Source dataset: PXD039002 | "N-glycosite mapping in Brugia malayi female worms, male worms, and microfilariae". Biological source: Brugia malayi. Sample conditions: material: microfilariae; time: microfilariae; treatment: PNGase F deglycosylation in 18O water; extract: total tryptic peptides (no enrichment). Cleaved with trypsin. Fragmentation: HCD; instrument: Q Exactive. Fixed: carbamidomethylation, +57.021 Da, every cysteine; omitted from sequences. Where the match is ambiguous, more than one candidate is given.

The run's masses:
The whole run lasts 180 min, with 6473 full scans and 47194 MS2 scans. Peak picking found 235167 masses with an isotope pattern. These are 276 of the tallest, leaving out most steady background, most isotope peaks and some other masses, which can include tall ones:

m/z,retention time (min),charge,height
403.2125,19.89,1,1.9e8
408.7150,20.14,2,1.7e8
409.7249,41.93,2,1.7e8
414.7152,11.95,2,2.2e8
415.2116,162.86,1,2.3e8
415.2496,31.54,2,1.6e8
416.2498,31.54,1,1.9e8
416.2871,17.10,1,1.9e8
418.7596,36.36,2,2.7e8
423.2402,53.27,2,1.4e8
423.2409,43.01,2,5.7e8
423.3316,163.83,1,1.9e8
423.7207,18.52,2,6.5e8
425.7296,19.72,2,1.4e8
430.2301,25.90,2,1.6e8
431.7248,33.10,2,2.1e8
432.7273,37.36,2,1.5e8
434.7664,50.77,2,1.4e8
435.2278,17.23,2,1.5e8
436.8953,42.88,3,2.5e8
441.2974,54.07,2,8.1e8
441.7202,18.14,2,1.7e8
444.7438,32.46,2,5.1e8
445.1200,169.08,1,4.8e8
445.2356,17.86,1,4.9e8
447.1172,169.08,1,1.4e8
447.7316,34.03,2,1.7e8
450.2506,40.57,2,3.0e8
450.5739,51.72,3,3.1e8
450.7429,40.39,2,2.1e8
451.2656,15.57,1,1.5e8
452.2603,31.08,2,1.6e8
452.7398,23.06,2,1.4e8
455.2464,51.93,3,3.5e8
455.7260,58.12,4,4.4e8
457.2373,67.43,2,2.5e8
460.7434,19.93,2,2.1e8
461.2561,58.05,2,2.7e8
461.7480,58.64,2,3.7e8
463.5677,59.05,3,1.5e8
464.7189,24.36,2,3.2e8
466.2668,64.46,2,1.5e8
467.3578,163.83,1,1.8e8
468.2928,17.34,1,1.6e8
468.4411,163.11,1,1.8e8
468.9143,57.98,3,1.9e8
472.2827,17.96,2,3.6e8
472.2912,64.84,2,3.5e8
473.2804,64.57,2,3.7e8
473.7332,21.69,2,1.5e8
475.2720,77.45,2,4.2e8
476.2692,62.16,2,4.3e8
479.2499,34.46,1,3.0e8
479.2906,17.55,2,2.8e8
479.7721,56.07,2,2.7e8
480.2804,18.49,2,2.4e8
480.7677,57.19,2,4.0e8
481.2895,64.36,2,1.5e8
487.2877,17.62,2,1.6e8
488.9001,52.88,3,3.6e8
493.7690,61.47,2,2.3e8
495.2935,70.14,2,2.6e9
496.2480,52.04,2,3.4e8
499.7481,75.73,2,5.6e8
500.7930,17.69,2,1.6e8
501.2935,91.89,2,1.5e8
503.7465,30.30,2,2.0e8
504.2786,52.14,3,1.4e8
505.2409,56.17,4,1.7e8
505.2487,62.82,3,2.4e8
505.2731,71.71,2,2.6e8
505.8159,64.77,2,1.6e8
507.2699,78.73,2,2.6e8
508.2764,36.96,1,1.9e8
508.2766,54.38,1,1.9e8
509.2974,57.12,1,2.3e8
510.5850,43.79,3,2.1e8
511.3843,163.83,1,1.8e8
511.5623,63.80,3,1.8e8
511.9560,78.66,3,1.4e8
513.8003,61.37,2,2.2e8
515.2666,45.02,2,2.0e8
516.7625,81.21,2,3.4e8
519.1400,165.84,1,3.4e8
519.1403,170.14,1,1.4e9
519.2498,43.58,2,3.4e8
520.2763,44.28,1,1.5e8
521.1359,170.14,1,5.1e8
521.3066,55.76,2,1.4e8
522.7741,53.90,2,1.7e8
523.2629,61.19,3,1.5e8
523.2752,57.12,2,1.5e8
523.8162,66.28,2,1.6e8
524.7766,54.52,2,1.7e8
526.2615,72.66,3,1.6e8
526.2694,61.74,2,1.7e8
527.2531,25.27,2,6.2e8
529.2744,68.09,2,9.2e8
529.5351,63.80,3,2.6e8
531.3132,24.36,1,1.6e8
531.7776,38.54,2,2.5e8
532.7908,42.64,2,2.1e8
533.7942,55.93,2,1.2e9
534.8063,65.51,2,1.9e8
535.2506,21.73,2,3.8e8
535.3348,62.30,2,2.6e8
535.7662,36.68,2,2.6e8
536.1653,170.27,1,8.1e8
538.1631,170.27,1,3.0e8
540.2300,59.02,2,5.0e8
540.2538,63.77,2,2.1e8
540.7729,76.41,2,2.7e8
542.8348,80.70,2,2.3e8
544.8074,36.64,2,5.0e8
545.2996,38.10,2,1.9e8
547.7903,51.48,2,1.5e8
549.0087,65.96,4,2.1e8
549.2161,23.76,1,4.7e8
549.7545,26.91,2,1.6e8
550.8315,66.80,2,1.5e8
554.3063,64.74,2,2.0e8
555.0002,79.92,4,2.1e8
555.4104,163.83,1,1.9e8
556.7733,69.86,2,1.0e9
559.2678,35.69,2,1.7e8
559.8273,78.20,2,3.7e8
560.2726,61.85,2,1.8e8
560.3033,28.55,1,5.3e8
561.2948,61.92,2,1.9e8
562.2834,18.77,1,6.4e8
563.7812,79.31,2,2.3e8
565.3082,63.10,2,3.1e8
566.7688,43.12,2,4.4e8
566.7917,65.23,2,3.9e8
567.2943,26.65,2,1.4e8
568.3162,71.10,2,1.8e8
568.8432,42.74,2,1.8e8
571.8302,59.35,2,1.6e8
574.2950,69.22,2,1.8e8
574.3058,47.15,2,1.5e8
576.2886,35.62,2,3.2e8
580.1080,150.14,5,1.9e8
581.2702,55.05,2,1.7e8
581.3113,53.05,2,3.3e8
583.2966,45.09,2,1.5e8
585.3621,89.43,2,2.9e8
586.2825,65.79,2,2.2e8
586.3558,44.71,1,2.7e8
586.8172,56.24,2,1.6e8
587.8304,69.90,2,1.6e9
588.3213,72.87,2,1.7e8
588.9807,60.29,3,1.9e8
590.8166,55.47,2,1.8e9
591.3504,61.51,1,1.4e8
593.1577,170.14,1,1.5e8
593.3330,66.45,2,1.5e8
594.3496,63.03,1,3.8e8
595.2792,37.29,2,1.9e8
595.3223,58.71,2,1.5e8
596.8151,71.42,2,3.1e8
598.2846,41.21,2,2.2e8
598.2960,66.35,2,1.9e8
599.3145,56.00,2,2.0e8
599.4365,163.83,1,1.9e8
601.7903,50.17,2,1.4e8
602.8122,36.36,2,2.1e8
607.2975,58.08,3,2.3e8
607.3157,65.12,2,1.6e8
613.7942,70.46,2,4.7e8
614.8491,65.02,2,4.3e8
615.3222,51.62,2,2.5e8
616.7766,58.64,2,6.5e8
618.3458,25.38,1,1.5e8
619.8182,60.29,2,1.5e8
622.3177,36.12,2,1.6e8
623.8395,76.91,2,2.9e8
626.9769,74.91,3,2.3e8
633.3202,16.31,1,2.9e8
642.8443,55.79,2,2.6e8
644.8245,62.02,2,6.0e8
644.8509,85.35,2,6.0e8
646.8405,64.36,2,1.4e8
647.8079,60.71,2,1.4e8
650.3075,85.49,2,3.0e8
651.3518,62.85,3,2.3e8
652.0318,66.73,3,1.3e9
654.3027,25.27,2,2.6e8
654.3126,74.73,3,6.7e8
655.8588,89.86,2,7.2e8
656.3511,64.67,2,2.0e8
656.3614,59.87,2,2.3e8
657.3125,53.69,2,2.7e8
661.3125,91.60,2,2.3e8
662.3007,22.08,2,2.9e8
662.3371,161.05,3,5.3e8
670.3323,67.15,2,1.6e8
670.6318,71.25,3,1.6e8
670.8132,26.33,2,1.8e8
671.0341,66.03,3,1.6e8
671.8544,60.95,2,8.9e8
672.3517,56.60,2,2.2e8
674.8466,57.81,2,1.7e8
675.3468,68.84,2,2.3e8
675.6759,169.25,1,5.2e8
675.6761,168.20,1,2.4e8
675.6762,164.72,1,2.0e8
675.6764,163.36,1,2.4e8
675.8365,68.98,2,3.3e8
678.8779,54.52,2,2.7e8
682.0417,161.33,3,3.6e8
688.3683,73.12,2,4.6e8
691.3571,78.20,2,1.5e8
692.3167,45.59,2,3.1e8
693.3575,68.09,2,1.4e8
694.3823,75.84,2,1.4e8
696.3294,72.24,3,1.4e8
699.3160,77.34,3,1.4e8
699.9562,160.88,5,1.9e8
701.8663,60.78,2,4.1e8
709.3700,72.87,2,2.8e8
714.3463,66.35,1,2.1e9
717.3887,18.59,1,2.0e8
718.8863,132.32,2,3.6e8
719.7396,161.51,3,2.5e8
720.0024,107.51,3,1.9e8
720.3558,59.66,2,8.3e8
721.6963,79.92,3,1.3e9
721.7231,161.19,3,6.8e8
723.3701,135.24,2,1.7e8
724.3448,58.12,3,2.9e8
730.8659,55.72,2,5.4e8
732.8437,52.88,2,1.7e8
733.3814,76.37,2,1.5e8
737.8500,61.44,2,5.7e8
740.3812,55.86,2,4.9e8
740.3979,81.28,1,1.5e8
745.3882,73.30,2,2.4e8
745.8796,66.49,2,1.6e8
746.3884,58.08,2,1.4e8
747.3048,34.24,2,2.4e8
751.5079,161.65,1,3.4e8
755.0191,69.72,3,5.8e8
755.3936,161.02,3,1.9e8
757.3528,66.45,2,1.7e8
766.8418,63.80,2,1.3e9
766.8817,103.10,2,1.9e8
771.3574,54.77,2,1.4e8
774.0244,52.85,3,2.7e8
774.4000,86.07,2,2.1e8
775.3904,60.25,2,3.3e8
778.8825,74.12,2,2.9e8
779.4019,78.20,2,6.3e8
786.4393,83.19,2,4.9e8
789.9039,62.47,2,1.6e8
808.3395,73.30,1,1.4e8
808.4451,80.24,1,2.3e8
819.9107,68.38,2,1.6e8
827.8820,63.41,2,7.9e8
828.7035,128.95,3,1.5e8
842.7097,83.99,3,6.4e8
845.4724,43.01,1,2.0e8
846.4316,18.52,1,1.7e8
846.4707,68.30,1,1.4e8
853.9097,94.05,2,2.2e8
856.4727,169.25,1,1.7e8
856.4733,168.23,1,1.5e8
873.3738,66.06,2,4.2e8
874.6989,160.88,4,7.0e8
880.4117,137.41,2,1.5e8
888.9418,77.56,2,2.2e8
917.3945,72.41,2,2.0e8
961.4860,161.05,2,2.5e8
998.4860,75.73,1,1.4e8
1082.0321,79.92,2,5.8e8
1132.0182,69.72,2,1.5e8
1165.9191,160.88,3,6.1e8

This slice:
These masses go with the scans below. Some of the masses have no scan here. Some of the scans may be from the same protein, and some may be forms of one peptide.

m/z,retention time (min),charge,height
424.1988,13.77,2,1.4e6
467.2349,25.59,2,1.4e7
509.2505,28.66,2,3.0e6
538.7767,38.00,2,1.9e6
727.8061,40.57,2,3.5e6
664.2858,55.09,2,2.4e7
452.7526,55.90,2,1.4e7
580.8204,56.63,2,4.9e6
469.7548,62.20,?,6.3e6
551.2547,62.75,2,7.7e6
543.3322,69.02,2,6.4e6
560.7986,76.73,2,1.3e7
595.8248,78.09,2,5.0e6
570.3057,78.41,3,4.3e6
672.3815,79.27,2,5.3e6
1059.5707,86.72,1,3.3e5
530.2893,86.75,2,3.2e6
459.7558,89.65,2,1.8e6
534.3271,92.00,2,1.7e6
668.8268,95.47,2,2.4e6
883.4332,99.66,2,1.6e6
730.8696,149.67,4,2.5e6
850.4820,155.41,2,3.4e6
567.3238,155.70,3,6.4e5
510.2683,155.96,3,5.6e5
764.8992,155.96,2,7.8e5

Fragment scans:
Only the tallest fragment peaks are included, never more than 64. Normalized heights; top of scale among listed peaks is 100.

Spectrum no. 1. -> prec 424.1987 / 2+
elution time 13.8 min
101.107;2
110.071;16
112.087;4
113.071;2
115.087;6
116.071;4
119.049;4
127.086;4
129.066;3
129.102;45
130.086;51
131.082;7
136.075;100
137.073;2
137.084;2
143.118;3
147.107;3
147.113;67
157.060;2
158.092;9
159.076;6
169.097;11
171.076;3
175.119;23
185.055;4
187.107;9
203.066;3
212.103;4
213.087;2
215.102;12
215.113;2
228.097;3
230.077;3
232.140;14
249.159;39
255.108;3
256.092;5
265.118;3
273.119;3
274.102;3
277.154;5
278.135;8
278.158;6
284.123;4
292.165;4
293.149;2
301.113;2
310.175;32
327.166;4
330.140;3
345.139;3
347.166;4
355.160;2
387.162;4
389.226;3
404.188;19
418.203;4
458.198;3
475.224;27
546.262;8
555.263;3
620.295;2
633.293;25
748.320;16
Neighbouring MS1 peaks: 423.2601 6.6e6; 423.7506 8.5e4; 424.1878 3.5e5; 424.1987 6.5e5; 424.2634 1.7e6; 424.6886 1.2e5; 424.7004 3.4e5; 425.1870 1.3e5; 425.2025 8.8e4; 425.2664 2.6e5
Proposed sequence: VDSAAGGDR [99%]
Ions assigned: [(112.09, "imm(R-NH3)"), (158.09, "y1-NH3"), (175.12, "y1"), (187.11, "a2"), (215.10, "b2"), (230.08, "internal GGD"), (256.09, "internal DSA-H2O"), (265.12, "y6-NH3²⁺"), (273.12, "y2-NH3"), (274.10, "internal DSA"), (284.12, "b3-H2O"), (301.11, "internal AGGD"), (330.14, "y3-NH3"), (345.14, "internal DSAA"), (347.17, "y3"), (355.16, "b4-H2O"), (387.16, "y4-NH3"), (404.19, "y4"), (458.20, "y5-NH3"), (475.22, "y5"), (546.26, "y6"), (633.29, "y7"), (748.32, "y8")]

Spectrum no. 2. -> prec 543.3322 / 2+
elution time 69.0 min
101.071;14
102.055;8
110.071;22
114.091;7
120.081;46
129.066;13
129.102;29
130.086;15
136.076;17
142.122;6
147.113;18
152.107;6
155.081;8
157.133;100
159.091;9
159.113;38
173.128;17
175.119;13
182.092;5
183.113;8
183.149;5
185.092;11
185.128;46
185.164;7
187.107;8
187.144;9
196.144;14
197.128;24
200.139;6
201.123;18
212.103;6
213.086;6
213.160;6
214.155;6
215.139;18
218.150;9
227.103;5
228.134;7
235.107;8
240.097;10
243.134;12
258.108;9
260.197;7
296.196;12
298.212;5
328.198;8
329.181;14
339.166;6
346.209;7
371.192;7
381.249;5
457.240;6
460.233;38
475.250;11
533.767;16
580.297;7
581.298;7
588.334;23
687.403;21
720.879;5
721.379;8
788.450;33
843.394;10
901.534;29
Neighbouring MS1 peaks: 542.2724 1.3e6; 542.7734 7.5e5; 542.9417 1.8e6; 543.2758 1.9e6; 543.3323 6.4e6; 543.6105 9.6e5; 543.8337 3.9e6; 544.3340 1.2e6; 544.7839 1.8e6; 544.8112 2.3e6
Proposed sequence: AILTVLEQAK [99%]
Ions assigned: [(101.07, "imm(Q)"), (102.06, "imm(E)"), (129.10, "y1-H2O"), (130.09, "y1-NH3"), (147.11, "y1"), (157.13, "a2"), (185.13, "b2"), (200.14, "y2-H2O"), (201.12, "y2-NH3"), (218.15, "y2"), (298.21, "b3"), (328.20, "y3-H2O"), (329.18, "y3-NH3"), (346.21, "y3"), (371.19, "internal LEQ"), (381.25, "b4-H2O"), (457.24, "y4-H2O"), (475.25, "y4"), (588.33, "y5"), (687.40, "y6"), (788.45, "y7"), (901.53, "y8")]

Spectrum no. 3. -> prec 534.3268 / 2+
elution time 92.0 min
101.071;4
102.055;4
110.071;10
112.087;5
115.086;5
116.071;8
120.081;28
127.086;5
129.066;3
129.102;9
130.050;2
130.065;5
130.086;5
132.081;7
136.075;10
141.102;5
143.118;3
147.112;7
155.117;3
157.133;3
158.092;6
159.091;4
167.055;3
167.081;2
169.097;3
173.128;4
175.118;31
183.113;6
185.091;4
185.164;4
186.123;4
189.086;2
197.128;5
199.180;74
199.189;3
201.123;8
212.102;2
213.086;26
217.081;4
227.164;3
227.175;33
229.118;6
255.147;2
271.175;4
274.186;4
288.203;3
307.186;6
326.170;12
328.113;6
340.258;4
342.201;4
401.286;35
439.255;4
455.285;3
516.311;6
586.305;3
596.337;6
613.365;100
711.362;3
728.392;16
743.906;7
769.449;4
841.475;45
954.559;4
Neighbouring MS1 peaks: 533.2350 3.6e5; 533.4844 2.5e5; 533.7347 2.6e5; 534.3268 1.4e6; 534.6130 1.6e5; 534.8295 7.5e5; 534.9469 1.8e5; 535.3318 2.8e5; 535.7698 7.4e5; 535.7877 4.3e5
Proposed sequence: LLLDPDLLR [99%]
Ions assigned: [(112.09, "imm(R-NH3)"), (158.09, "y1-NH3"), (175.12, "y1"), (185.09, "internal DP-CO"), (199.18, "a2"), (201.12, "internal LD-CO"), (213.09, "internal DP"), (227.18, "b2"), (229.12, "internal LD"), (271.18, "y2-NH3"), (288.20, "y2"), (307.19, "y5²⁺"), (326.17, "internal LDP"), (328.11, "internal DPD"), (340.26, "b3"), (342.20, "internal LLD"), (401.29, "y3"), (439.26, "internal LLDP"), (455.29, "b4"), (516.31, "y4"), (596.34, "y5-NH3"), (613.37, "y5"), (711.36, "y6-NH3"), (728.39, "y6"), (841.48, "y7"), (954.56, "y8")]

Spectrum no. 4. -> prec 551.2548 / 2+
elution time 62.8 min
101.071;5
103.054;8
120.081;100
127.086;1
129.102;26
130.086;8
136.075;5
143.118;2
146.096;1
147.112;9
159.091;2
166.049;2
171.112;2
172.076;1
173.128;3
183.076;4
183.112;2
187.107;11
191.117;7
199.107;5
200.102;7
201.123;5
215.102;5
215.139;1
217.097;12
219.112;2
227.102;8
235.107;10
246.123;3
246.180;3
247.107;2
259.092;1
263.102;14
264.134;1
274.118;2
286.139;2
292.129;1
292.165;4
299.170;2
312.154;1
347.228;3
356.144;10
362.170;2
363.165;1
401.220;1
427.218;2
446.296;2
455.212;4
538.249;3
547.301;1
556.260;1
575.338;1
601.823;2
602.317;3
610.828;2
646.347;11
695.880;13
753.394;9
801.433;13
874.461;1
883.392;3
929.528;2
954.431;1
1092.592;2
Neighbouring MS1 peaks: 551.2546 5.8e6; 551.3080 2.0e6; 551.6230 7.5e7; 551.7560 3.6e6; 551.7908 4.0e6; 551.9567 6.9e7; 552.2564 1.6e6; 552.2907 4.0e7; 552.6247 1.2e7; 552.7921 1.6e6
Proposed sequence: FAGDSWGSFK [90%]
Ions assigned: [(120.08, "imm(F)"), (129.10, "y1-H2O"), (130.09, "y1-NH3"), (147.11, "y1"), (159.09, "imm(W)"), (191.12, "a2"), (219.11, "b2"), (274.12, "internal GSF-H2O"), (292.13, "internal GSF"), (883.39, "y8"), (954.43, "y9")]

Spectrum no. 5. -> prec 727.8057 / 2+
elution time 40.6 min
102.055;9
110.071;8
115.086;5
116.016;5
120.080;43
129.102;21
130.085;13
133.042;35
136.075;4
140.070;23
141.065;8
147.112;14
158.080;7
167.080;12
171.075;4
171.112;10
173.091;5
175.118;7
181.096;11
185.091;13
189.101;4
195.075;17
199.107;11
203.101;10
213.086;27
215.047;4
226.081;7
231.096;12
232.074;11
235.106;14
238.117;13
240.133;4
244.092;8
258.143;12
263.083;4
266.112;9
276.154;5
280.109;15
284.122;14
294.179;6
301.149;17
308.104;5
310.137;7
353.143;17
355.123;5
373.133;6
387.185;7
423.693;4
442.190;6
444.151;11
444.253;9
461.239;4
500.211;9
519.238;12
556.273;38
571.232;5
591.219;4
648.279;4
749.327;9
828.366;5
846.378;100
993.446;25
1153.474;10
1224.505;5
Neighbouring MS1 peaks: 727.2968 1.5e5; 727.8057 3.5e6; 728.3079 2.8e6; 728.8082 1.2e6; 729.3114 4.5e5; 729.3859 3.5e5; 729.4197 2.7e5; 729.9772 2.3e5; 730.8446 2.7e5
Proposed sequence: ETACFPTENEEK [99%]
Ions assigned: [(102.06, "a1"), (120.08, "imm(F)"), (129.10, "y1-H2O"), (130.09, "y1-NH3"), (133.04, "imm(C(cam))"), (147.11, "y1"), (171.11, "internal PT-CO"), (173.09, "internal TA"), (181.10, "internal PT-H2O"), (199.11, "internal PT"), (203.10, "a2"), (213.09, "b2-H2O"), (226.08, "internal EN-H2O"), (231.10, "b2"), (232.07, "internal AC"), (244.09, "internal EN"), (258.14, "y2-H2O"), (276.15, "y2"), (280.11, "internal CF-CO"), (284.12, "b3-H2O"), (308.10, "internal CF"), (355.12, "internal ENE-H2O"), (373.13, "internal ENE"), (387.19, "y3-H2O"), (423.69, "y7²⁺"), (442.19, "internal PTEN"), (444.15, "b4-H2O"), (519.24, "y4"), (571.23, "internal PTENE"), (591.22, "b5-H2O"), (648.28, "y5"), (749.33, "y6"), (828.37, "y7-H2O"), (846.38, "y7"), (993.45, "y8"), (1153.47, "y9"), (1224.51, "y10")]

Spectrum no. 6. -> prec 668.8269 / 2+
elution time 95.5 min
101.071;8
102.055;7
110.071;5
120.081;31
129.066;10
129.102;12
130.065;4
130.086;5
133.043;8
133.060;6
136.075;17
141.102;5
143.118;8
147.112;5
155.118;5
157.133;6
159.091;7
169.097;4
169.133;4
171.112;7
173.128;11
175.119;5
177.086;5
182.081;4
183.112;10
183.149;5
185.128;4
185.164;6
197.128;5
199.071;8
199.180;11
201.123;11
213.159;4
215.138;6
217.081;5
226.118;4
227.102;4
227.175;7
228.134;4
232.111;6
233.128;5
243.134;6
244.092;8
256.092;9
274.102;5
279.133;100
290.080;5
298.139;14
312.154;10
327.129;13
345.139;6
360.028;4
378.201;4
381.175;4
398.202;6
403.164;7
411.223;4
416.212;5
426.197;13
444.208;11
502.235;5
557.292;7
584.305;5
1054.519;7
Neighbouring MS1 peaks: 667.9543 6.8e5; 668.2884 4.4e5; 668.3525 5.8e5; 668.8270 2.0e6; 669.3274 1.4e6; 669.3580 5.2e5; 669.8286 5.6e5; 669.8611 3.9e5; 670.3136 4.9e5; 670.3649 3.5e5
Proposed sequence: AGDTVILECVPY [99%]
Ions assigned: [(101.07, "a2"), (102.06, "imm(E)"), (129.07, "b2"), (133.04, "imm(C(cam))"), (136.08, "imm(Y)"), (182.08, "y1"), (244.09, "b3"), (256.09, "internal GDT-H2O"), (274.10, "internal GDT"), (279.13, "y2"), (327.13, "b4-H2O"), (345.14, "b4"), (378.20, "y3"), (403.16, "internal LEC"), (416.21, "a5"), (426.20, "b5-H2O"), (444.21, "b5"), (502.24, "internal LECV"), (557.29, "b6")]

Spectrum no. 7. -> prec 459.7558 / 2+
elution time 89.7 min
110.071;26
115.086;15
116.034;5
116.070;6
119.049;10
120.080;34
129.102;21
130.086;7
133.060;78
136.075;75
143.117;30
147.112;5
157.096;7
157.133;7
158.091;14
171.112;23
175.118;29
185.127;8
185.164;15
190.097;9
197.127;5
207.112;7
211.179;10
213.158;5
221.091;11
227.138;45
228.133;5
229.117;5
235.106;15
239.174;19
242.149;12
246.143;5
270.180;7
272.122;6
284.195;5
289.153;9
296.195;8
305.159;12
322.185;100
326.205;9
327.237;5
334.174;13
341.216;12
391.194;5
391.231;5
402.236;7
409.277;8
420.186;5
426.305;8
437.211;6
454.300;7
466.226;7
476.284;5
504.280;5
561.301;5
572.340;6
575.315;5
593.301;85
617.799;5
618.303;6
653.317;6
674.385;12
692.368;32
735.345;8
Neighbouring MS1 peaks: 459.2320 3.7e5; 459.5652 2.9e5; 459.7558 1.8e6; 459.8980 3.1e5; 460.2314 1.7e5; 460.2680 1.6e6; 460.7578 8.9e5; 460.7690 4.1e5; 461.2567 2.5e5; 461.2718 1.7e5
Proposed sequence: [Acetyl]-ALVGVDFR [99%]
Ions assigned: [(120.08, "imm(F)"), (158.09, "y1-NH3"), (175.12, "y1"), (227.14, "b2"), (270.18, "internal LVG"), (272.12, "internal GVD"), (305.16, "y2-NH3"), (322.19, "y2"), (326.21, "b3"), (420.19, "y3-NH3"), (437.21, "y3"), (593.30, "y5"), (692.37, "y6")]

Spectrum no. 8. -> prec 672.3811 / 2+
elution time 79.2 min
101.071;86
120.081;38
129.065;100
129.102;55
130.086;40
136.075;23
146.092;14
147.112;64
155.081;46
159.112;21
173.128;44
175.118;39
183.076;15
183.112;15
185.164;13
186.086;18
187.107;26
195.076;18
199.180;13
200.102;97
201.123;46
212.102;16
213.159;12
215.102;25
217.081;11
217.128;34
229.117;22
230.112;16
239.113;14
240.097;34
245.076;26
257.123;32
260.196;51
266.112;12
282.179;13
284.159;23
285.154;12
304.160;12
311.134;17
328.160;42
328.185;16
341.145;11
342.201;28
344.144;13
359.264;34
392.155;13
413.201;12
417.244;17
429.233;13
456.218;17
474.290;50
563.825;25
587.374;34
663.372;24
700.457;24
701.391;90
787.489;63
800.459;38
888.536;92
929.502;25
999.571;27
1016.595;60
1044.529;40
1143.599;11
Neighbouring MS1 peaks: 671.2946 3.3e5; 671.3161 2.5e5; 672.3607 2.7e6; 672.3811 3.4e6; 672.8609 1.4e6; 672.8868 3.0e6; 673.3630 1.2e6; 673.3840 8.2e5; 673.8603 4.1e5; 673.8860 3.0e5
Proposed sequence: AGAQQTSLLDVLK [99%]
Ions assigned: [(101.07, "a2"), (129.07, "b2"), (129.10, "y1-H2O"), (130.09, "y1-NH3"), (147.11, "y1"), (185.16, "internal VL-CO"), (187.11, "internal DV-CO"), (200.10, "b3"), (212.10, "internal QT-H2O"), (213.16, "internal VL"), (215.10, "internal DV"), (229.12, "internal LD"), (230.11, "internal QT"), (257.12, "internal QQ"), (260.20, "y2"), (311.13, "b4-NH3"), (328.16, "b4"), (328.19, "internal LDV"), (342.20, "internal LLD"), (359.26, "y3"), (429.23, "internal SLLD"), (456.22, "b5"), (474.29, "y4"), (563.83, "y10-H2O²⁺"), (587.37, "y5"), (663.37, "precursor-H2O²⁺"), (700.46, "y6"), (787.49, "y7"), (888.54, "y8"), (999.57, "y9-NH3"), (1016.60, "y9")]
Likely also present: LSVDEVGQVLER [z=2] - y1 175.12, b2 201.12, y2 304.16, y3 417.24, y6 701.39, y7 800.46, y8 929.50, y9 1044.53, y10 1143.60

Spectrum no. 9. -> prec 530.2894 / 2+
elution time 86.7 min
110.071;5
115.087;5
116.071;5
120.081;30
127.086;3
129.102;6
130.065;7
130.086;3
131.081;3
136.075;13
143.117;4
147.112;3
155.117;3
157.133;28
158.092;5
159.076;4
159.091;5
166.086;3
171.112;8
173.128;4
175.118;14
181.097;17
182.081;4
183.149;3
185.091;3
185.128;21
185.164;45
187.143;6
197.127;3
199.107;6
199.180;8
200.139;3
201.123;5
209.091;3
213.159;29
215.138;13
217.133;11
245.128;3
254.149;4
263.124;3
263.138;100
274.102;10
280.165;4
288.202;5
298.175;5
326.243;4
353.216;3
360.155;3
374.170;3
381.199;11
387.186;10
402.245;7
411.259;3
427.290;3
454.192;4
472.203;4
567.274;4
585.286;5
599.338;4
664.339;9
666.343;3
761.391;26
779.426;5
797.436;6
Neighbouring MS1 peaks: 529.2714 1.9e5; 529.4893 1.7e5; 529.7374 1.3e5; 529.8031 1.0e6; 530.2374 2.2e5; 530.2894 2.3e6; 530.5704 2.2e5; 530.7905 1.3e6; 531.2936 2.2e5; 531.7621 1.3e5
Proposed sequence: VIITGDPTPF [99%]
Ions assigned: [(120.08, "imm(F)"), (166.09, "y1"), (185.16, "a2"), (213.16, "b2"), (245.13, "y2-H2O"), (263.14, "y2"), (274.10, "internal TGD"), (326.24, "b3"), (387.19, "internal ITGD"), (427.29, "b4"), (599.34, "b6"), (779.43, "b8-H2O"), (797.44, "b8")]

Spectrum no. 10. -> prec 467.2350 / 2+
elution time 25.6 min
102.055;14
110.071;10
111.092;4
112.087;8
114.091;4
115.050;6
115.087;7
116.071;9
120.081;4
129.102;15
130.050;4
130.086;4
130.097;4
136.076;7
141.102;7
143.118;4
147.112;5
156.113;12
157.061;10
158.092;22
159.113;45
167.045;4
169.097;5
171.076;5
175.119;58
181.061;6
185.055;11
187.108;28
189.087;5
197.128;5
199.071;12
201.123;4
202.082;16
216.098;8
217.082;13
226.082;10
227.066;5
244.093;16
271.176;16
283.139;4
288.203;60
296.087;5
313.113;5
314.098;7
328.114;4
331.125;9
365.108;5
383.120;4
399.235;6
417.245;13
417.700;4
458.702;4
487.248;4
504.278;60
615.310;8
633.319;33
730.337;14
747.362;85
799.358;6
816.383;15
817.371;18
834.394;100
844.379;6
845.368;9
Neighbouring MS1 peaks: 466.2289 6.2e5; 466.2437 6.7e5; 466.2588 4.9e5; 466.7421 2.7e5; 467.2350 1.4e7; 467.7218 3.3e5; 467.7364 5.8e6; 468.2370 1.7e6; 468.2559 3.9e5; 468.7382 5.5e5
Proposed sequence: VSNESELR [99%]
Ions assigned: [(102.06, "imm(E)"), (112.09, "imm(R-NH3)"), (158.09, "y1-NH3"), (159.11, "a2"), (169.10, "b2-H2O"), (175.12, "y1"), (187.11, "b2"), (189.09, "internal ES-CO"), (199.07, "internal ES-H2O"), (202.08, "internal SN"), (216.10, "internal NE-CO"), (217.08, "internal ES"), (226.08, "internal NE-H2O"), (244.09, "internal NE"), (271.18, "y2-NH3"), (283.14, "b3-H2O"), (288.20, "y2"), (313.11, "internal SNE-H2O"), (331.13, "internal SNE"), (399.24, "y3-H2O"), (417.25, "y3"), (417.70, "y7²⁺"), (487.25, "y4-NH3"), (504.28, "y4"), (615.31, "y5-H2O"), (633.32, "y5"), (730.34, "y6-NH3"), (747.36, "y6"), (816.38, "y7-H2O"), (817.37, "y7-NH3"), (834.39, "y7")]

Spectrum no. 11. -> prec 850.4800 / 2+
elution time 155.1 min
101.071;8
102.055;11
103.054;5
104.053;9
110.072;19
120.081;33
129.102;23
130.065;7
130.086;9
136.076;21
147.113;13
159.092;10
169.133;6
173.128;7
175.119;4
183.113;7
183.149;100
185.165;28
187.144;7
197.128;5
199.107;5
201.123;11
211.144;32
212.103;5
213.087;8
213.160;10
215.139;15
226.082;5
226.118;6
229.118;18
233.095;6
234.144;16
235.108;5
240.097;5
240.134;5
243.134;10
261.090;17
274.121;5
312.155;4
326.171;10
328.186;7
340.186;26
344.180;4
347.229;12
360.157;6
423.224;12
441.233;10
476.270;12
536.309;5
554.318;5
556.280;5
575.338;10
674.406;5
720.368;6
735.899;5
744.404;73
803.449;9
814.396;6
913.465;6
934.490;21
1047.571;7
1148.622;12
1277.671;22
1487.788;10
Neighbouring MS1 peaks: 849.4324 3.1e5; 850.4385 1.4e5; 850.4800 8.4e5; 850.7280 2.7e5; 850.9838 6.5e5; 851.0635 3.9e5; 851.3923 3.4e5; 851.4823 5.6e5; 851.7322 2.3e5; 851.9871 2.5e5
Proposed sequence: LVPIETLMEVVELSK [99%]
Ions assigned: [(102.06, "imm(E)"), (104.05, "imm(M)"), (129.10, "y1-H2O"), (130.09, "y1-NH3"), (147.11, "y1"), (185.17, "a2"), (213.16, "b2"), (234.14, "y2"), (326.17, "internal IET-H2O"), (328.19, "internal EVV"), (340.19, "internal PIE"), (344.18, "internal IET"), (347.23, "y3"), (360.16, "internal MEV"), (441.23, "internal PIET"), (476.27, "y4"), (554.32, "internal PIETL"), (575.34, "y5"), (674.41, "y6"), (744.40, "y13²⁺"), (803.45, "y7"), (934.49, "y8"), (1047.57, "y9"), (1148.62, "y10"), (1277.67, "y11"), (1487.79, "y13")]

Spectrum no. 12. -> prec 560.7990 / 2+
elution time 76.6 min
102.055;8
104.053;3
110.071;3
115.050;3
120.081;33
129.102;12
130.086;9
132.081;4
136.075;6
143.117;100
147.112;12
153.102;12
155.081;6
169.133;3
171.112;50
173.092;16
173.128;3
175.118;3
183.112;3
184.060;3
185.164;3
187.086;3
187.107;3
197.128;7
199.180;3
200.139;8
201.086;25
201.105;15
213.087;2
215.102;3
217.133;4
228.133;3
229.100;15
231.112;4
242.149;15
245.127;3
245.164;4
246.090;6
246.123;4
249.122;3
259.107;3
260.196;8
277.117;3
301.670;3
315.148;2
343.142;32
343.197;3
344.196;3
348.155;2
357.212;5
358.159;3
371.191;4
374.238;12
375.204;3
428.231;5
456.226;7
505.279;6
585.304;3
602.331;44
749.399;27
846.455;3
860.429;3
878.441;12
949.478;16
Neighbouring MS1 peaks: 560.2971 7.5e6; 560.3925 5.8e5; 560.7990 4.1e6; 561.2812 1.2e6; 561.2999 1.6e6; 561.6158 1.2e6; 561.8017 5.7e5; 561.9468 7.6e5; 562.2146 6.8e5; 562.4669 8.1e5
Proposed sequence: GLAEFPMNLK picked at isotope +1 [90%]
Ions assigned: [(102.06, "imm(E)"), (104.05, "imm(M)"), (120.08, "imm(F)"), (129.10, "y1-H2O"), (130.09, "y1-NH3"), (143.12, "a2"), (147.11, "y1"), (153.10, "b2-H2O"), (171.11, "b2"), (173.09, "internal AE-CO"), (200.14, "internal NL-CO"), (201.09, "internal AE"), (201.11, "internal PM-CO"), (217.13, "internal FP-CO"), (228.13, "internal NL"), (229.10, "internal PM"), (242.15, "b3"), (245.13, "internal FP"), (246.09, "internal MN"), (249.12, "internal EF-CO"), (259.11, "internal EF-H2O"), (260.20, "y2"), (277.12, "internal EF"), (301.67, "y5²⁺"), (343.14, "internal PMN"), (343.20, "a4"), (348.16, "internal AEF"), (357.21, "y3-NH3"), (371.19, "b4"), (374.24, "y3"), (375.20, "y6²⁺"), (456.23, "internal PMNL"), (505.28, "y4"), (585.30, "y5-NH3"), (602.33, "y5"), (749.40, "y6"), (860.43, "y7-H2O"), (878.44, "y7"), (949.48, "y8")]

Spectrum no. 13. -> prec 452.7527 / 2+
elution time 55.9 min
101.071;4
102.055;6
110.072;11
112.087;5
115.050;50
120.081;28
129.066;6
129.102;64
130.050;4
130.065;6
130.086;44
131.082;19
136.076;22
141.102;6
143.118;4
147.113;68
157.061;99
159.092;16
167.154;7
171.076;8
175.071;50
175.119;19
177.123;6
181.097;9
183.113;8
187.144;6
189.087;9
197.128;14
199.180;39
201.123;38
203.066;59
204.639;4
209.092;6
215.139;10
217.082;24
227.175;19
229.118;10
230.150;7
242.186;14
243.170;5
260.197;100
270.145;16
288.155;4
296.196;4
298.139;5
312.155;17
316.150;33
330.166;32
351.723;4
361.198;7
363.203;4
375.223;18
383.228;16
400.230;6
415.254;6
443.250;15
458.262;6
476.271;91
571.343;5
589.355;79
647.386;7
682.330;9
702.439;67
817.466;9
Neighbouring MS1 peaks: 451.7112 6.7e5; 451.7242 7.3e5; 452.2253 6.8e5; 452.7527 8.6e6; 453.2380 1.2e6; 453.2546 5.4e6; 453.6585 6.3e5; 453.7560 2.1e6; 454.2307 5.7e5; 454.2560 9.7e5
Proposed sequence: SDLITDLK [99%]
Ions assigned: [(129.10, "y1-H2O"), (130.09, "y1-NH3"), (147.11, "y1"), (175.07, "a2"), (187.14, "internal IT-CO"), (189.09, "internal TD-CO"), (197.13, "internal IT-H2O"), (199.18, "internal LI-CO"), (201.12, "internal DL-CO"), (203.07, "b2"), (215.14, "internal IT"), (217.08, "internal TD"), (227.18, "internal LI"), (229.12, "internal DL"), (242.19, "y2-H2O"), (243.17, "y2-NH3"), (260.20, "y2"), (288.16, "a3"), (298.14, "b3-H2O"), (312.16, "internal ITD-H2O"), (316.15, "b3"), (330.17, "internal ITD"), (351.72, "y6²⁺"), (375.22, "y3"), (400.23, "y7-H2O²⁺"), (443.25, "internal DLIT"), (458.26, "y4-H2O"), (476.27, "y4"), (571.34, "y5-H2O"), (589.36, "y5"), (702.44, "y6"), (817.47, "y7")]

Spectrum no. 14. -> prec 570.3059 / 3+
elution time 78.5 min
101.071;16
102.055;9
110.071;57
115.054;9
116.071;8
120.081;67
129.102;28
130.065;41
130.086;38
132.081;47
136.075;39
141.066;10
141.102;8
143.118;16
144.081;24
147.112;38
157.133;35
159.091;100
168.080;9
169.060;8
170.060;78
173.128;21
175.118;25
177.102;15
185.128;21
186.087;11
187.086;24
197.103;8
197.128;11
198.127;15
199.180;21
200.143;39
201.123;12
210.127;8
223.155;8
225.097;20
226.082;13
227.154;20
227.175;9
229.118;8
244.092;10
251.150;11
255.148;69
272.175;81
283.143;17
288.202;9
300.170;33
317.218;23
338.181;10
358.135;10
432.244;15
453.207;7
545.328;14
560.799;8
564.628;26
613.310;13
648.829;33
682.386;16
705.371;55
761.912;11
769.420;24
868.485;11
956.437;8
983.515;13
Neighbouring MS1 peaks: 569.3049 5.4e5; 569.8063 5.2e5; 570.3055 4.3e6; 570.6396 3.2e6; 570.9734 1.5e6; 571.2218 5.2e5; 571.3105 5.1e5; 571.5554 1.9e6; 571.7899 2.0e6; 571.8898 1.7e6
Proposed sequence: WLIANQDVSHLDGIK [99%]
Ions assigned: [(101.07, "imm(Q)"), (110.07, "imm(H)"), (129.10, "y1-H2O"), (130.09, "y1-NH3"), (147.11, "y1"), (159.09, "imm(W)"), (272.18, "a2"), (300.17, "b2"), (317.22, "y3"), (338.18, "internal SHL"), (358.14, "internal NQD"), (432.24, "y4"), (453.21, "internal SHLD"), (545.33, "y5"), (564.63, "precursor-NH3³⁺"), (613.31, "y11²⁺"), (648.83, "y12²⁺"), (682.39, "y6"), (705.37, "y13²⁺"), (761.91, "y14²⁺"), (769.42, "y7"), (868.49, "y8"), (983.52, "y9")]

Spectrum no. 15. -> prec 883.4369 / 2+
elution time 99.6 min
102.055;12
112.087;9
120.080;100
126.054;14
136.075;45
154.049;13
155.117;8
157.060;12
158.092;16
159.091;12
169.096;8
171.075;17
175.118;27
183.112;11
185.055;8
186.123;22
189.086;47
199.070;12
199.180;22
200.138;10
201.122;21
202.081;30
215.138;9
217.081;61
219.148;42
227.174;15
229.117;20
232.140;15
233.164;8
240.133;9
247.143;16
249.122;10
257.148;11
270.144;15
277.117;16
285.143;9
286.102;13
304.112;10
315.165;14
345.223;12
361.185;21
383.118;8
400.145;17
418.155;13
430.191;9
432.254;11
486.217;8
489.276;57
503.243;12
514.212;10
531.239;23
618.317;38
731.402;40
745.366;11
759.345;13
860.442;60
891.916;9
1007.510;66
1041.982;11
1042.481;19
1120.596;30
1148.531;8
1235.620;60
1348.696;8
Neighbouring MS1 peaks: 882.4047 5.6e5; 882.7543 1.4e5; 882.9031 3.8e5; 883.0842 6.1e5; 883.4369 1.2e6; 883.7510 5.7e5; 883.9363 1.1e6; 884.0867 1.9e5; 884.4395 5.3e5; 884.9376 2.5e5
Proposed sequence: SESNIDLFEIEGSLGR [99%]
Ions assigned: [(102.06, "imm(E)"), (112.09, "imm(R-NH3)"), (120.08, "imm(F)"), (158.09, "y1-NH3"), (175.12, "y1"), (183.11, "internal SL-H2O"), (189.09, "a2"), (199.07, "b2-H2O"), (201.12, "internal SL"), (202.08, "internal SN"), (217.08, "b2"), (229.12, "internal ID"), (232.14, "y2"), (249.12, "internal FE-CO"), (277.12, "internal FE"), (286.10, "b3-H2O"), (304.11, "b3"), (315.17, "internal SNI"), (345.22, "y3"), (400.15, "b4-H2O"), (418.16, "b4"), (430.19, "internal SNID"), (432.25, "y4"), (489.28, "y5"), (503.24, "a5"), (514.21, "b5-NH3"), (531.24, "b5"), (618.32, "y6"), (731.40, "y7"), (759.35, "b7"), (860.44, "y8"), (1007.51, "y9"), (1120.60, "y10"), (1148.53, "b10"), (1235.62, "y11"), (1348.70, "y12")]

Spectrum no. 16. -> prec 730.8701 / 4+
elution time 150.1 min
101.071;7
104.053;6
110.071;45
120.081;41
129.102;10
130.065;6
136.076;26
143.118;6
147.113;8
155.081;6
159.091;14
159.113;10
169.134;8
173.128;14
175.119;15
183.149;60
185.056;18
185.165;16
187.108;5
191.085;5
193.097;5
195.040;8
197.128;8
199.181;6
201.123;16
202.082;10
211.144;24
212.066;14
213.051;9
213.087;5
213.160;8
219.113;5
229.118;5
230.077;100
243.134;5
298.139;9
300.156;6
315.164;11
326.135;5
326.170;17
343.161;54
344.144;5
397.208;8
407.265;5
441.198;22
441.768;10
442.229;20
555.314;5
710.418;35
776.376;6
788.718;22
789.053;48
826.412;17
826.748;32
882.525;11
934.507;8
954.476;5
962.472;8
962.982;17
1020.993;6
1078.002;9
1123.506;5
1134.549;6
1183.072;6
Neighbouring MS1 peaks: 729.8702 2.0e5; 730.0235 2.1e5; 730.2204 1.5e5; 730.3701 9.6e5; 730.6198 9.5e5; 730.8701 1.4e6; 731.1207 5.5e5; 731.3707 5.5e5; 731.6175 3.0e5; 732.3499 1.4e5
Proposed sequence: DNLVLPIDDPLYSMFNHSHPPVLER picked at isotope +2 [50%] / DNLVLPIDDPLYSMFN[Deamidated]HSHPPVLER picked at isotope +1 [40%]
Ions assigned (best match): [(104.05, "imm(M)"), (110.07, "imm(H)"), (120.08, "imm(F)"), (136.08, "imm(Y)"), (169.13, "internal PV-CO"), (175.12, "y1"), (183.15, "internal LP-CO"), (185.17, "internal LV-CO"), (197.13, "internal PV"), (201.12, "internal ID-CO"), (202.08, "a2"), (211.14, "internal LP"), (212.07, "b2-H2O"), (213.05, "b2-NH3"), (213.09, "internal DP"), (213.16, "internal LV"), (229.12, "internal ID"), (230.08, "b2"), (243.13, "internal LE"), (315.16, "a3"), (326.14, "b3-NH3"), (326.17, "internal PID"), (343.16, "b3"), (344.14, "internal IDD"), (407.27, "internal PPVL"), (441.20, "internal PIDD"), (442.23, "b4"), (555.31, "b5"), (710.42, "y6"), (788.72, "y20³⁺"), (789.05, "y20³⁺+i"), (826.41, "y21³⁺"), (826.75, "y21³⁺+i"), (934.51, "y8"), (962.47, "y16²⁺"), (962.98, "y16²⁺+i")]

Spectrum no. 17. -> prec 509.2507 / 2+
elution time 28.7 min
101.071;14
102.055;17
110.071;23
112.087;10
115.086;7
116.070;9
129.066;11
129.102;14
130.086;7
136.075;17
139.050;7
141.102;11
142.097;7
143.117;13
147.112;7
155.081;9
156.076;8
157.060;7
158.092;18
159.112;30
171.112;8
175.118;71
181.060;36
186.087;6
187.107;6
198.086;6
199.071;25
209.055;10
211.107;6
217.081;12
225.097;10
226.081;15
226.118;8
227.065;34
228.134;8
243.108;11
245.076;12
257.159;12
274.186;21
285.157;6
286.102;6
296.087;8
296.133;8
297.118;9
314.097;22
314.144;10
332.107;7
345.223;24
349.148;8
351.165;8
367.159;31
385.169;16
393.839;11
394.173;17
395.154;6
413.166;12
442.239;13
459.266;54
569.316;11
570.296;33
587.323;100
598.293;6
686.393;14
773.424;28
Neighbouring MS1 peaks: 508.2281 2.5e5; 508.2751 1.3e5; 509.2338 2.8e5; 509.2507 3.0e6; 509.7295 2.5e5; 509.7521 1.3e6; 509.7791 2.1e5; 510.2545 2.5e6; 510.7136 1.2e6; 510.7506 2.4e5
Proposed sequence: EDSVQNAVR [99%]
Ions assigned: [(101.07, "imm(Q)"), (102.06, "a1"), (112.09, "imm(R-NH3)"), (143.12, "internal AV-CO"), (158.09, "y1-NH3"), (159.11, "internal SV-CO"), (171.11, "internal AV"), (175.12, "y1"), (186.09, "internal NA"), (187.11, "internal SV"), (217.08, "a2"), (227.07, "b2-H2O"), (228.13, "internal VQ"), (243.11, "internal QN"), (245.08, "b2"), (257.16, "y2-NH3"), (274.19, "y2"), (285.16, "internal NAV"), (314.10, "b3-H2O"), (314.14, "internal QNA"), (332.11, "b3"), (345.22, "y3"), (413.17, "b4-H2O"), (442.24, "y4-NH3"), (459.27, "y4"), (570.30, "y5-NH3"), (587.32, "y5"), (686.39, "y6"), (773.42, "y7")]

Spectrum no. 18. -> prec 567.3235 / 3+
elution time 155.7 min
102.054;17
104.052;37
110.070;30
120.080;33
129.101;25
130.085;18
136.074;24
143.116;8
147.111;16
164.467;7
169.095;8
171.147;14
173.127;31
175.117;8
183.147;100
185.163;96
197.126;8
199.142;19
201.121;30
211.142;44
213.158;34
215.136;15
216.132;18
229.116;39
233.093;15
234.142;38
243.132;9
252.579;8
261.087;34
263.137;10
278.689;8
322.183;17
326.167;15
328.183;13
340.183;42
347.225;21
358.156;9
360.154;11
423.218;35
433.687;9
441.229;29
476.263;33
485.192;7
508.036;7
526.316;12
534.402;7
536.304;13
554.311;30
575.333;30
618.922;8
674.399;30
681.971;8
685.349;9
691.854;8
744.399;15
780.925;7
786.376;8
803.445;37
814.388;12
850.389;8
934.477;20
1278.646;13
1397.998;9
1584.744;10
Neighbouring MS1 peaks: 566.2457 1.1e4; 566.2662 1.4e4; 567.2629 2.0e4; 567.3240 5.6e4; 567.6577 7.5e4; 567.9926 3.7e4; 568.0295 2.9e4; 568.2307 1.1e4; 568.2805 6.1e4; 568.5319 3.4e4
The same neutral mass as scan 11, at another charge. The peaks in common include scan 11's y2, y3, y4, y5, y6, y7, y8 and y13²⁺.
Proposed sequence: LVPIETLMEVVELSK [99%]
Ions assigned: [(102.05, "imm(E)"), (104.05, "imm(M)"), (129.10, "y1-H2O"), (130.09, "y1-NH3"), (147.11, "y1"), (185.16, "a2"), (213.16, "b2"), (216.13, "y2-H2O"), (234.14, "y2"), (328.18, "internal EVV"), (340.18, "internal PIE"), (347.23, "y3"), (360.15, "internal MEV"), (441.23, "internal PIET"), (476.26, "y4"), (554.31, "internal PIETL"), (575.33, "y5"), (674.40, "y6"), (685.35, "internal PIETLM"), (744.40, "y13²⁺"), (803.45, "y7"), (934.48, "y8")]

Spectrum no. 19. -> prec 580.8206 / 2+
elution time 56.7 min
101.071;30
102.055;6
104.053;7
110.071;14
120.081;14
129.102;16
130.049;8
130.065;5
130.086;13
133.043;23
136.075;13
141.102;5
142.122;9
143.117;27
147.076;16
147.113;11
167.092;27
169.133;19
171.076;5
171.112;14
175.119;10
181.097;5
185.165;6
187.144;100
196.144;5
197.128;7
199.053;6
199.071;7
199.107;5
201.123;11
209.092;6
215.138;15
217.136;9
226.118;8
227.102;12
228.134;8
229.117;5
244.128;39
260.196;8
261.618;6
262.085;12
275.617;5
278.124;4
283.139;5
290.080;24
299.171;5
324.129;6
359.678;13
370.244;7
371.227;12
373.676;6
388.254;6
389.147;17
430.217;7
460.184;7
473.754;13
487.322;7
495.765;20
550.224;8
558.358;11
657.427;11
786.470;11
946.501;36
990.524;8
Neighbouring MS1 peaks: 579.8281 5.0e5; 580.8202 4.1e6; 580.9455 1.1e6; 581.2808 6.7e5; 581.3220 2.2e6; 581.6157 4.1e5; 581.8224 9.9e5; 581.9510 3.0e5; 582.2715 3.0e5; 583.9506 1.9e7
Proposed sequence: TICEVAVQLK [99%]
Ions assigned: [(101.07, "imm(Q)"), (102.06, "imm(E)"), (129.10, "y1-H2O"), (130.09, "y1-NH3"), (133.04, "imm(C(cam))"), (147.11, "y1"), (187.14, "a2"), (197.13, "b2-H2O"), (215.14, "b2"), (260.20, "y2"), (299.17, "internal AVQ"), (370.24, "y3-H2O"), (371.23, "y3-NH3"), (388.25, "y3"), (389.15, "internal CEV"), (460.18, "internal CEVA"), (473.75, "y8²⁺"), (487.32, "y4"), (558.36, "y5"), (657.43, "y6"), (786.47, "y7"), (946.50, "y8")]

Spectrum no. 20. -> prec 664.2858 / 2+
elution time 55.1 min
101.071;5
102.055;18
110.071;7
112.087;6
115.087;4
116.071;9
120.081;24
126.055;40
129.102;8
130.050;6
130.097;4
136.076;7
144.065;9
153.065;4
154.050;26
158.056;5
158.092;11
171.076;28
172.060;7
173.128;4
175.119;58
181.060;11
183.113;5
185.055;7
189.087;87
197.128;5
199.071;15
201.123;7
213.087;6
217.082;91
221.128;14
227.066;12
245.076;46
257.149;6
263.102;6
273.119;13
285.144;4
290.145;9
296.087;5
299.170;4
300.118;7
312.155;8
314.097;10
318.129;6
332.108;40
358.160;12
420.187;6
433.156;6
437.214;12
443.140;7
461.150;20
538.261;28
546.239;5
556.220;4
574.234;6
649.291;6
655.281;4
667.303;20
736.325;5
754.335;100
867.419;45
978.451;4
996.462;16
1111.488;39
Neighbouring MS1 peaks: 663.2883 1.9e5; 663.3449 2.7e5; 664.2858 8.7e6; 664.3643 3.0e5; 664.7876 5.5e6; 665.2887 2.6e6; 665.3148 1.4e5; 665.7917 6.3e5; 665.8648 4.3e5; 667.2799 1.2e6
Proposed sequence: SEDELSETFDR [99%]
Ions assigned: [(102.06, "imm(E)"), (112.09, "imm(R-NH3)"), (120.08, "imm(F)"), (158.09, "y1-NH3"), (173.13, "internal LS-CO"), (175.12, "y1"), (183.11, "internal LS-H2O"), (189.09, "a2"), (199.07, "b2-H2O"), (201.12, "internal LS"), (217.08, "b2"), (227.07, "internal ED-H2O"), (245.08, "internal ED"), (263.10, "internal FD"), (273.12, "y2-NH3"), (290.15, "y2"), (300.12, "internal SET-H2O"), (314.10, "b3-H2O"), (318.13, "internal SET"), (332.11, "b3"), (358.16, "internal DEL"), (420.19, "y3-NH3"), (433.16, "a4"), (437.21, "y3"), (443.14, "b4-H2O"), (461.15, "b4"), (538.26, "y4"), (546.24, "a5"), (556.22, "b5-H2O"), (574.23, "b5"), (649.29, "y5-H2O"), (655.28, "precursor-H2O²⁺"), (667.30, "y5"), (736.33, "y6-H2O"), (754.34, "y6"), (867.42, "y7"), (978.45, "y8-H2O"), (996.46, "y8"), (1111.49, "y9")]

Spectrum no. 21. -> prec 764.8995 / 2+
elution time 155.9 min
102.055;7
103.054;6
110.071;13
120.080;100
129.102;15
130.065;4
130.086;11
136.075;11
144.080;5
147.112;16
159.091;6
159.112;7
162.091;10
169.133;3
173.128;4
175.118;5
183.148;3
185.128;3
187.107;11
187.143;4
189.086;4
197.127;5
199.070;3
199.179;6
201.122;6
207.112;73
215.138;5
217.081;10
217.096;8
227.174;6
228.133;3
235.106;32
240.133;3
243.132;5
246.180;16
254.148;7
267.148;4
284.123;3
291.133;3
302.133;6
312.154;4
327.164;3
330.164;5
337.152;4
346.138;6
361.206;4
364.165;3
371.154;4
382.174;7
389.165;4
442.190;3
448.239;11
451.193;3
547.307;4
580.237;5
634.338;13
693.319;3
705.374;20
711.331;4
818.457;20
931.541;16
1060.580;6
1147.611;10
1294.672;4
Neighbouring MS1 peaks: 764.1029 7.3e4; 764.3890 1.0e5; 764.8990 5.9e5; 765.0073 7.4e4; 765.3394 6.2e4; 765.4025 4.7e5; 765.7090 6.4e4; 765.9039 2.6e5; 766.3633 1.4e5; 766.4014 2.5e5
Proposed sequence: SFFSEIIASVSDVK [99%]
Ions assigned: [(102.06, "imm(E)"), (120.08, "imm(F)"), (129.10, "y1-H2O"), (130.09, "y1-NH3"), (147.11, "y1"), (159.11, "internal SV-CO"), (185.13, "internal IA"), (187.11, "internal SV"), (189.09, "internal SE-CO"), (199.07, "internal SE-H2O"), (199.18, "internal II-CO"), (207.11, "a2"), (215.14, "internal EI-CO"), (217.08, "internal SE"), (217.10, "b2-H2O"), (227.17, "internal II"), (235.11, "b2"), (243.13, "internal EI"), (246.18, "y2"), (284.12, "internal VSD-H2O"), (302.13, "internal VSD"), (312.15, "internal SEI-H2O"), (330.16, "internal SEI"), (361.21, "y3"), (364.17, "b3-H2O"), (382.17, "b3"), (389.17, "internal SVSD"), (448.24, "y4"), (451.19, "b4-H2O"), (547.31, "y5"), (580.24, "b5-H2O"), (634.34, "y6"), (693.32, "b6-H2O"), (705.37, "y7"), (711.33, "b6"), (818.46, "y8"), (931.54, "y9"), (1060.58, "y10"), (1147.61, "y11"), (1294.67, "y12")]

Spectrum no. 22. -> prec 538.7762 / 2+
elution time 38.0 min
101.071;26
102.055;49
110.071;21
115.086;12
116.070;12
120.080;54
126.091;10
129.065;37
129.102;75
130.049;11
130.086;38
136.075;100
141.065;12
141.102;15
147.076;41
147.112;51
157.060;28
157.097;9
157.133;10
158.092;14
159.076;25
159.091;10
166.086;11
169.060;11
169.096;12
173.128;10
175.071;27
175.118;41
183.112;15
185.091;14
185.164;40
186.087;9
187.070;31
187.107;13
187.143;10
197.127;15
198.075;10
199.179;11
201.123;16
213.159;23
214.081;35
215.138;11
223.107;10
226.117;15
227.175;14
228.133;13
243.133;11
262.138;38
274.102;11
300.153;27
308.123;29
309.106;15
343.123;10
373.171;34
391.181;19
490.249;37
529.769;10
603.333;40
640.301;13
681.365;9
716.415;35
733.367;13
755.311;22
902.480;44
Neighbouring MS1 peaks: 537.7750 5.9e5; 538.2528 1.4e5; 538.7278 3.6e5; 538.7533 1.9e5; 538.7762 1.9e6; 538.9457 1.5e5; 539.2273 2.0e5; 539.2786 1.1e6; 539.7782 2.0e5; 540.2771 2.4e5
Proposed sequence: SSGEIIVEDK [99%]
Ions assigned: [(102.06, "imm(E)"), (129.10, "y1-H2O"), (130.09, "y1-NH3"), (147.08, "a2"), (147.11, "y1"), (157.06, "b2-H2O"), (175.07, "b2"), (214.08, "b3-H2O"), (262.14, "y2"), (274.10, "internal SGE"), (300.15, "internal GEI"), (343.12, "b4-H2O"), (373.17, "y3-H2O"), (391.18, "y3"), (490.25, "y4"), (529.77, "precursor-H2O²⁺"), (603.33, "y5"), (716.42, "y6"), (902.48, "y8")]

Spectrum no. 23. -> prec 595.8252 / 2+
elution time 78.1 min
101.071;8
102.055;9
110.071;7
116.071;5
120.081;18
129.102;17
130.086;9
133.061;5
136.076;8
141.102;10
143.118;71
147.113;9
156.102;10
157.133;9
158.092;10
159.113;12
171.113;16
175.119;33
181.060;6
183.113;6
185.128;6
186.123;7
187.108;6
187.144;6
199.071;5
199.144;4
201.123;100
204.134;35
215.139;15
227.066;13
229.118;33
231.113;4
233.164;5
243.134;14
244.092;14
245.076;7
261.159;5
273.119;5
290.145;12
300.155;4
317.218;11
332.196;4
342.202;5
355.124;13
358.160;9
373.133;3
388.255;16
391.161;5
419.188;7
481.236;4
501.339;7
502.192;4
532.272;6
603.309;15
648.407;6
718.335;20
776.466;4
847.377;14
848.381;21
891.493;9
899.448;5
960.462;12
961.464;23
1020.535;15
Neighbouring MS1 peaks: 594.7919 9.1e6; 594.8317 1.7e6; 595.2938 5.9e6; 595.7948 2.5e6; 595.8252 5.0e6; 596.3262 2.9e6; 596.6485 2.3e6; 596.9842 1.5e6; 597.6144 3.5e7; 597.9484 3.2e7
Proposed sequence: GIEDQFIAIGK [99%]
Ions assigned: [(101.07, "imm(Q)"), (102.06, "imm(E)"), (120.08, "imm(F)"), (129.10, "y1-H2O"), (130.09, "y1-NH3"), (143.12, "a2"), (147.11, "y1"), (171.11, "b2"), (186.12, "y2-H2O"), (187.11, "y2-NH3"), (204.13, "y2"), (300.16, "b3"), (317.22, "y3"), (332.20, "internal FIA"), (355.12, "internal EDQ-H2O"), (358.16, "internal IED"), (373.13, "internal EDQ"), (388.26, "y4"), (391.16, "internal DQF"), (501.34, "y5"), (648.41, "y6"), (776.47, "y7"), (891.49, "y8"), (1020.54, "y9")]
Likely also present: DILEDAIEDR [z=2] - y1 175.12, b2 229.12, y2 290.15, b3 342.20, y3 419.19, y4 532.27, y5 603.31, y6 718.34, y7 847.38, y8 960.46

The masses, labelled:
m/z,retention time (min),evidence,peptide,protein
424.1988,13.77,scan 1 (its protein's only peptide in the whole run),VDSAAGGDR,bma-cpf-2 (rests on one peptide)
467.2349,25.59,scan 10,VSNESELR,peptidyl-tRNA hydrolase (A0A0J9XT66)
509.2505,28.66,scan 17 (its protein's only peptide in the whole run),EDSVQNAVR,Bma-dhs-20 (rests on one peptide)
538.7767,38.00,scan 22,SSGEIIVEDK,Immunoglobulin I-set domain containing protein (A0A4E9FFJ6)
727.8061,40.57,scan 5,ETACFPTENEEK,Bma-fce-1
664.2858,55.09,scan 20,SEDELSETFDR,MICOS complex subunit MIC10 (A0A0H5S8G9)
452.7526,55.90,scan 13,SDLITDLK,peptidyl-tRNA hydrolase (A0A0J9XT66)
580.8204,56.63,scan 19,TICEVAVQLK,Immunoglobulin I-set domain containing protein (A0A4E9FFJ6)
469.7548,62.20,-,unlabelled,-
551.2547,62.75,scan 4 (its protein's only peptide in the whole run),FAGDSWGSFK,Bm2304 (A0A0J9XTP9) (rests on one peptide)
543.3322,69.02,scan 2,AILTVLEQAK,a variant or close relative of Immunoglobulin I-set domain containing protein (A0A4E9FFJ6)
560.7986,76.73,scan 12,GLAEFPMNLK picked at isotope +1,-
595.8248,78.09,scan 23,GIEDQFIAIGK,Immunoglobulin I-set domain containing protein (A0A4E9FFJ6)
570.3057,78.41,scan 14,WLIANQDVSHLDGIK,Immunoglobulin I-set domain containing protein (A0A4E9FFJ6)
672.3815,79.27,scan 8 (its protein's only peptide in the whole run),AGAQQTSLLDVLK,Bma-lev-11 (rests on one peptide)
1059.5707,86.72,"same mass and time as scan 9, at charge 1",VIITGDPTPF,Immunoglobulin I-set domain containing protein (A0A4E9FFJ6)
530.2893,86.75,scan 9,VIITGDPTPF,Immunoglobulin I-set domain containing protein (A0A4E9FFJ6)
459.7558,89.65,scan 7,[Acetyl]-ALVGVDFR,bma-ama-1
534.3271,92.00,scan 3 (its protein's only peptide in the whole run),LLLDPDLLR,Bma-mys-2 (rests on one peptide)
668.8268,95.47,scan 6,AGDTVILECVPY,Immunoglobulin I-set domain containing protein (A0A4E9FFJ6)
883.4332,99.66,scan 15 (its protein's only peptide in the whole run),SESNIDLFEIEGSLGR,Uncharacterized protein (A0A4E9FU67) (rests on one peptide)
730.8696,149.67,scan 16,DNLVLPIDDPLYSMFNHSHPPVLER picked at isotope +2 (uncertain),Bma-fce-1
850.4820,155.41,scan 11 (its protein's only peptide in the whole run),LVPIETLMEVVELSK,C2H2-type domain-containing protein (A0A4E9FUH4) (rests on one peptide)
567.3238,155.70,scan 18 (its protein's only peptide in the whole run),LVPIETLMEVVELSK,C2H2-type domain-containing protein (A0A4E9FUH4) (rests on one peptide)
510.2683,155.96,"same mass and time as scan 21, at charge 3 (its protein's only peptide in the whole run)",SFFSEIIASVSDVK,bma-sur-6 (rests on one peptide)
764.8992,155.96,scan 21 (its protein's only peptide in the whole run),SFFSEIIASVSDVK,bma-sur-6 (rests on one peptide)

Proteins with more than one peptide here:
- Scans 2, 6, 9, 14, 19, 22 and 23: 7 peptides of Immunoglobulin I-set domain containing protein (Bm2092, A0A4E9FFJ6) or of its close relatives.
- Scans 5 and 16: 2 peptides of CAAX prenyl protease (Bma-fce-1, A0A4E9FFB0). These scans cover residues 274-285 and 418-442 of its 450 residues.
- Scans 10 and 13: 2 peptides of peptidyl-tRNA hydrolase (Bm7201, A0A0J9XT66). These scans cover residues 15-22 and 66-73 of its 118 residues.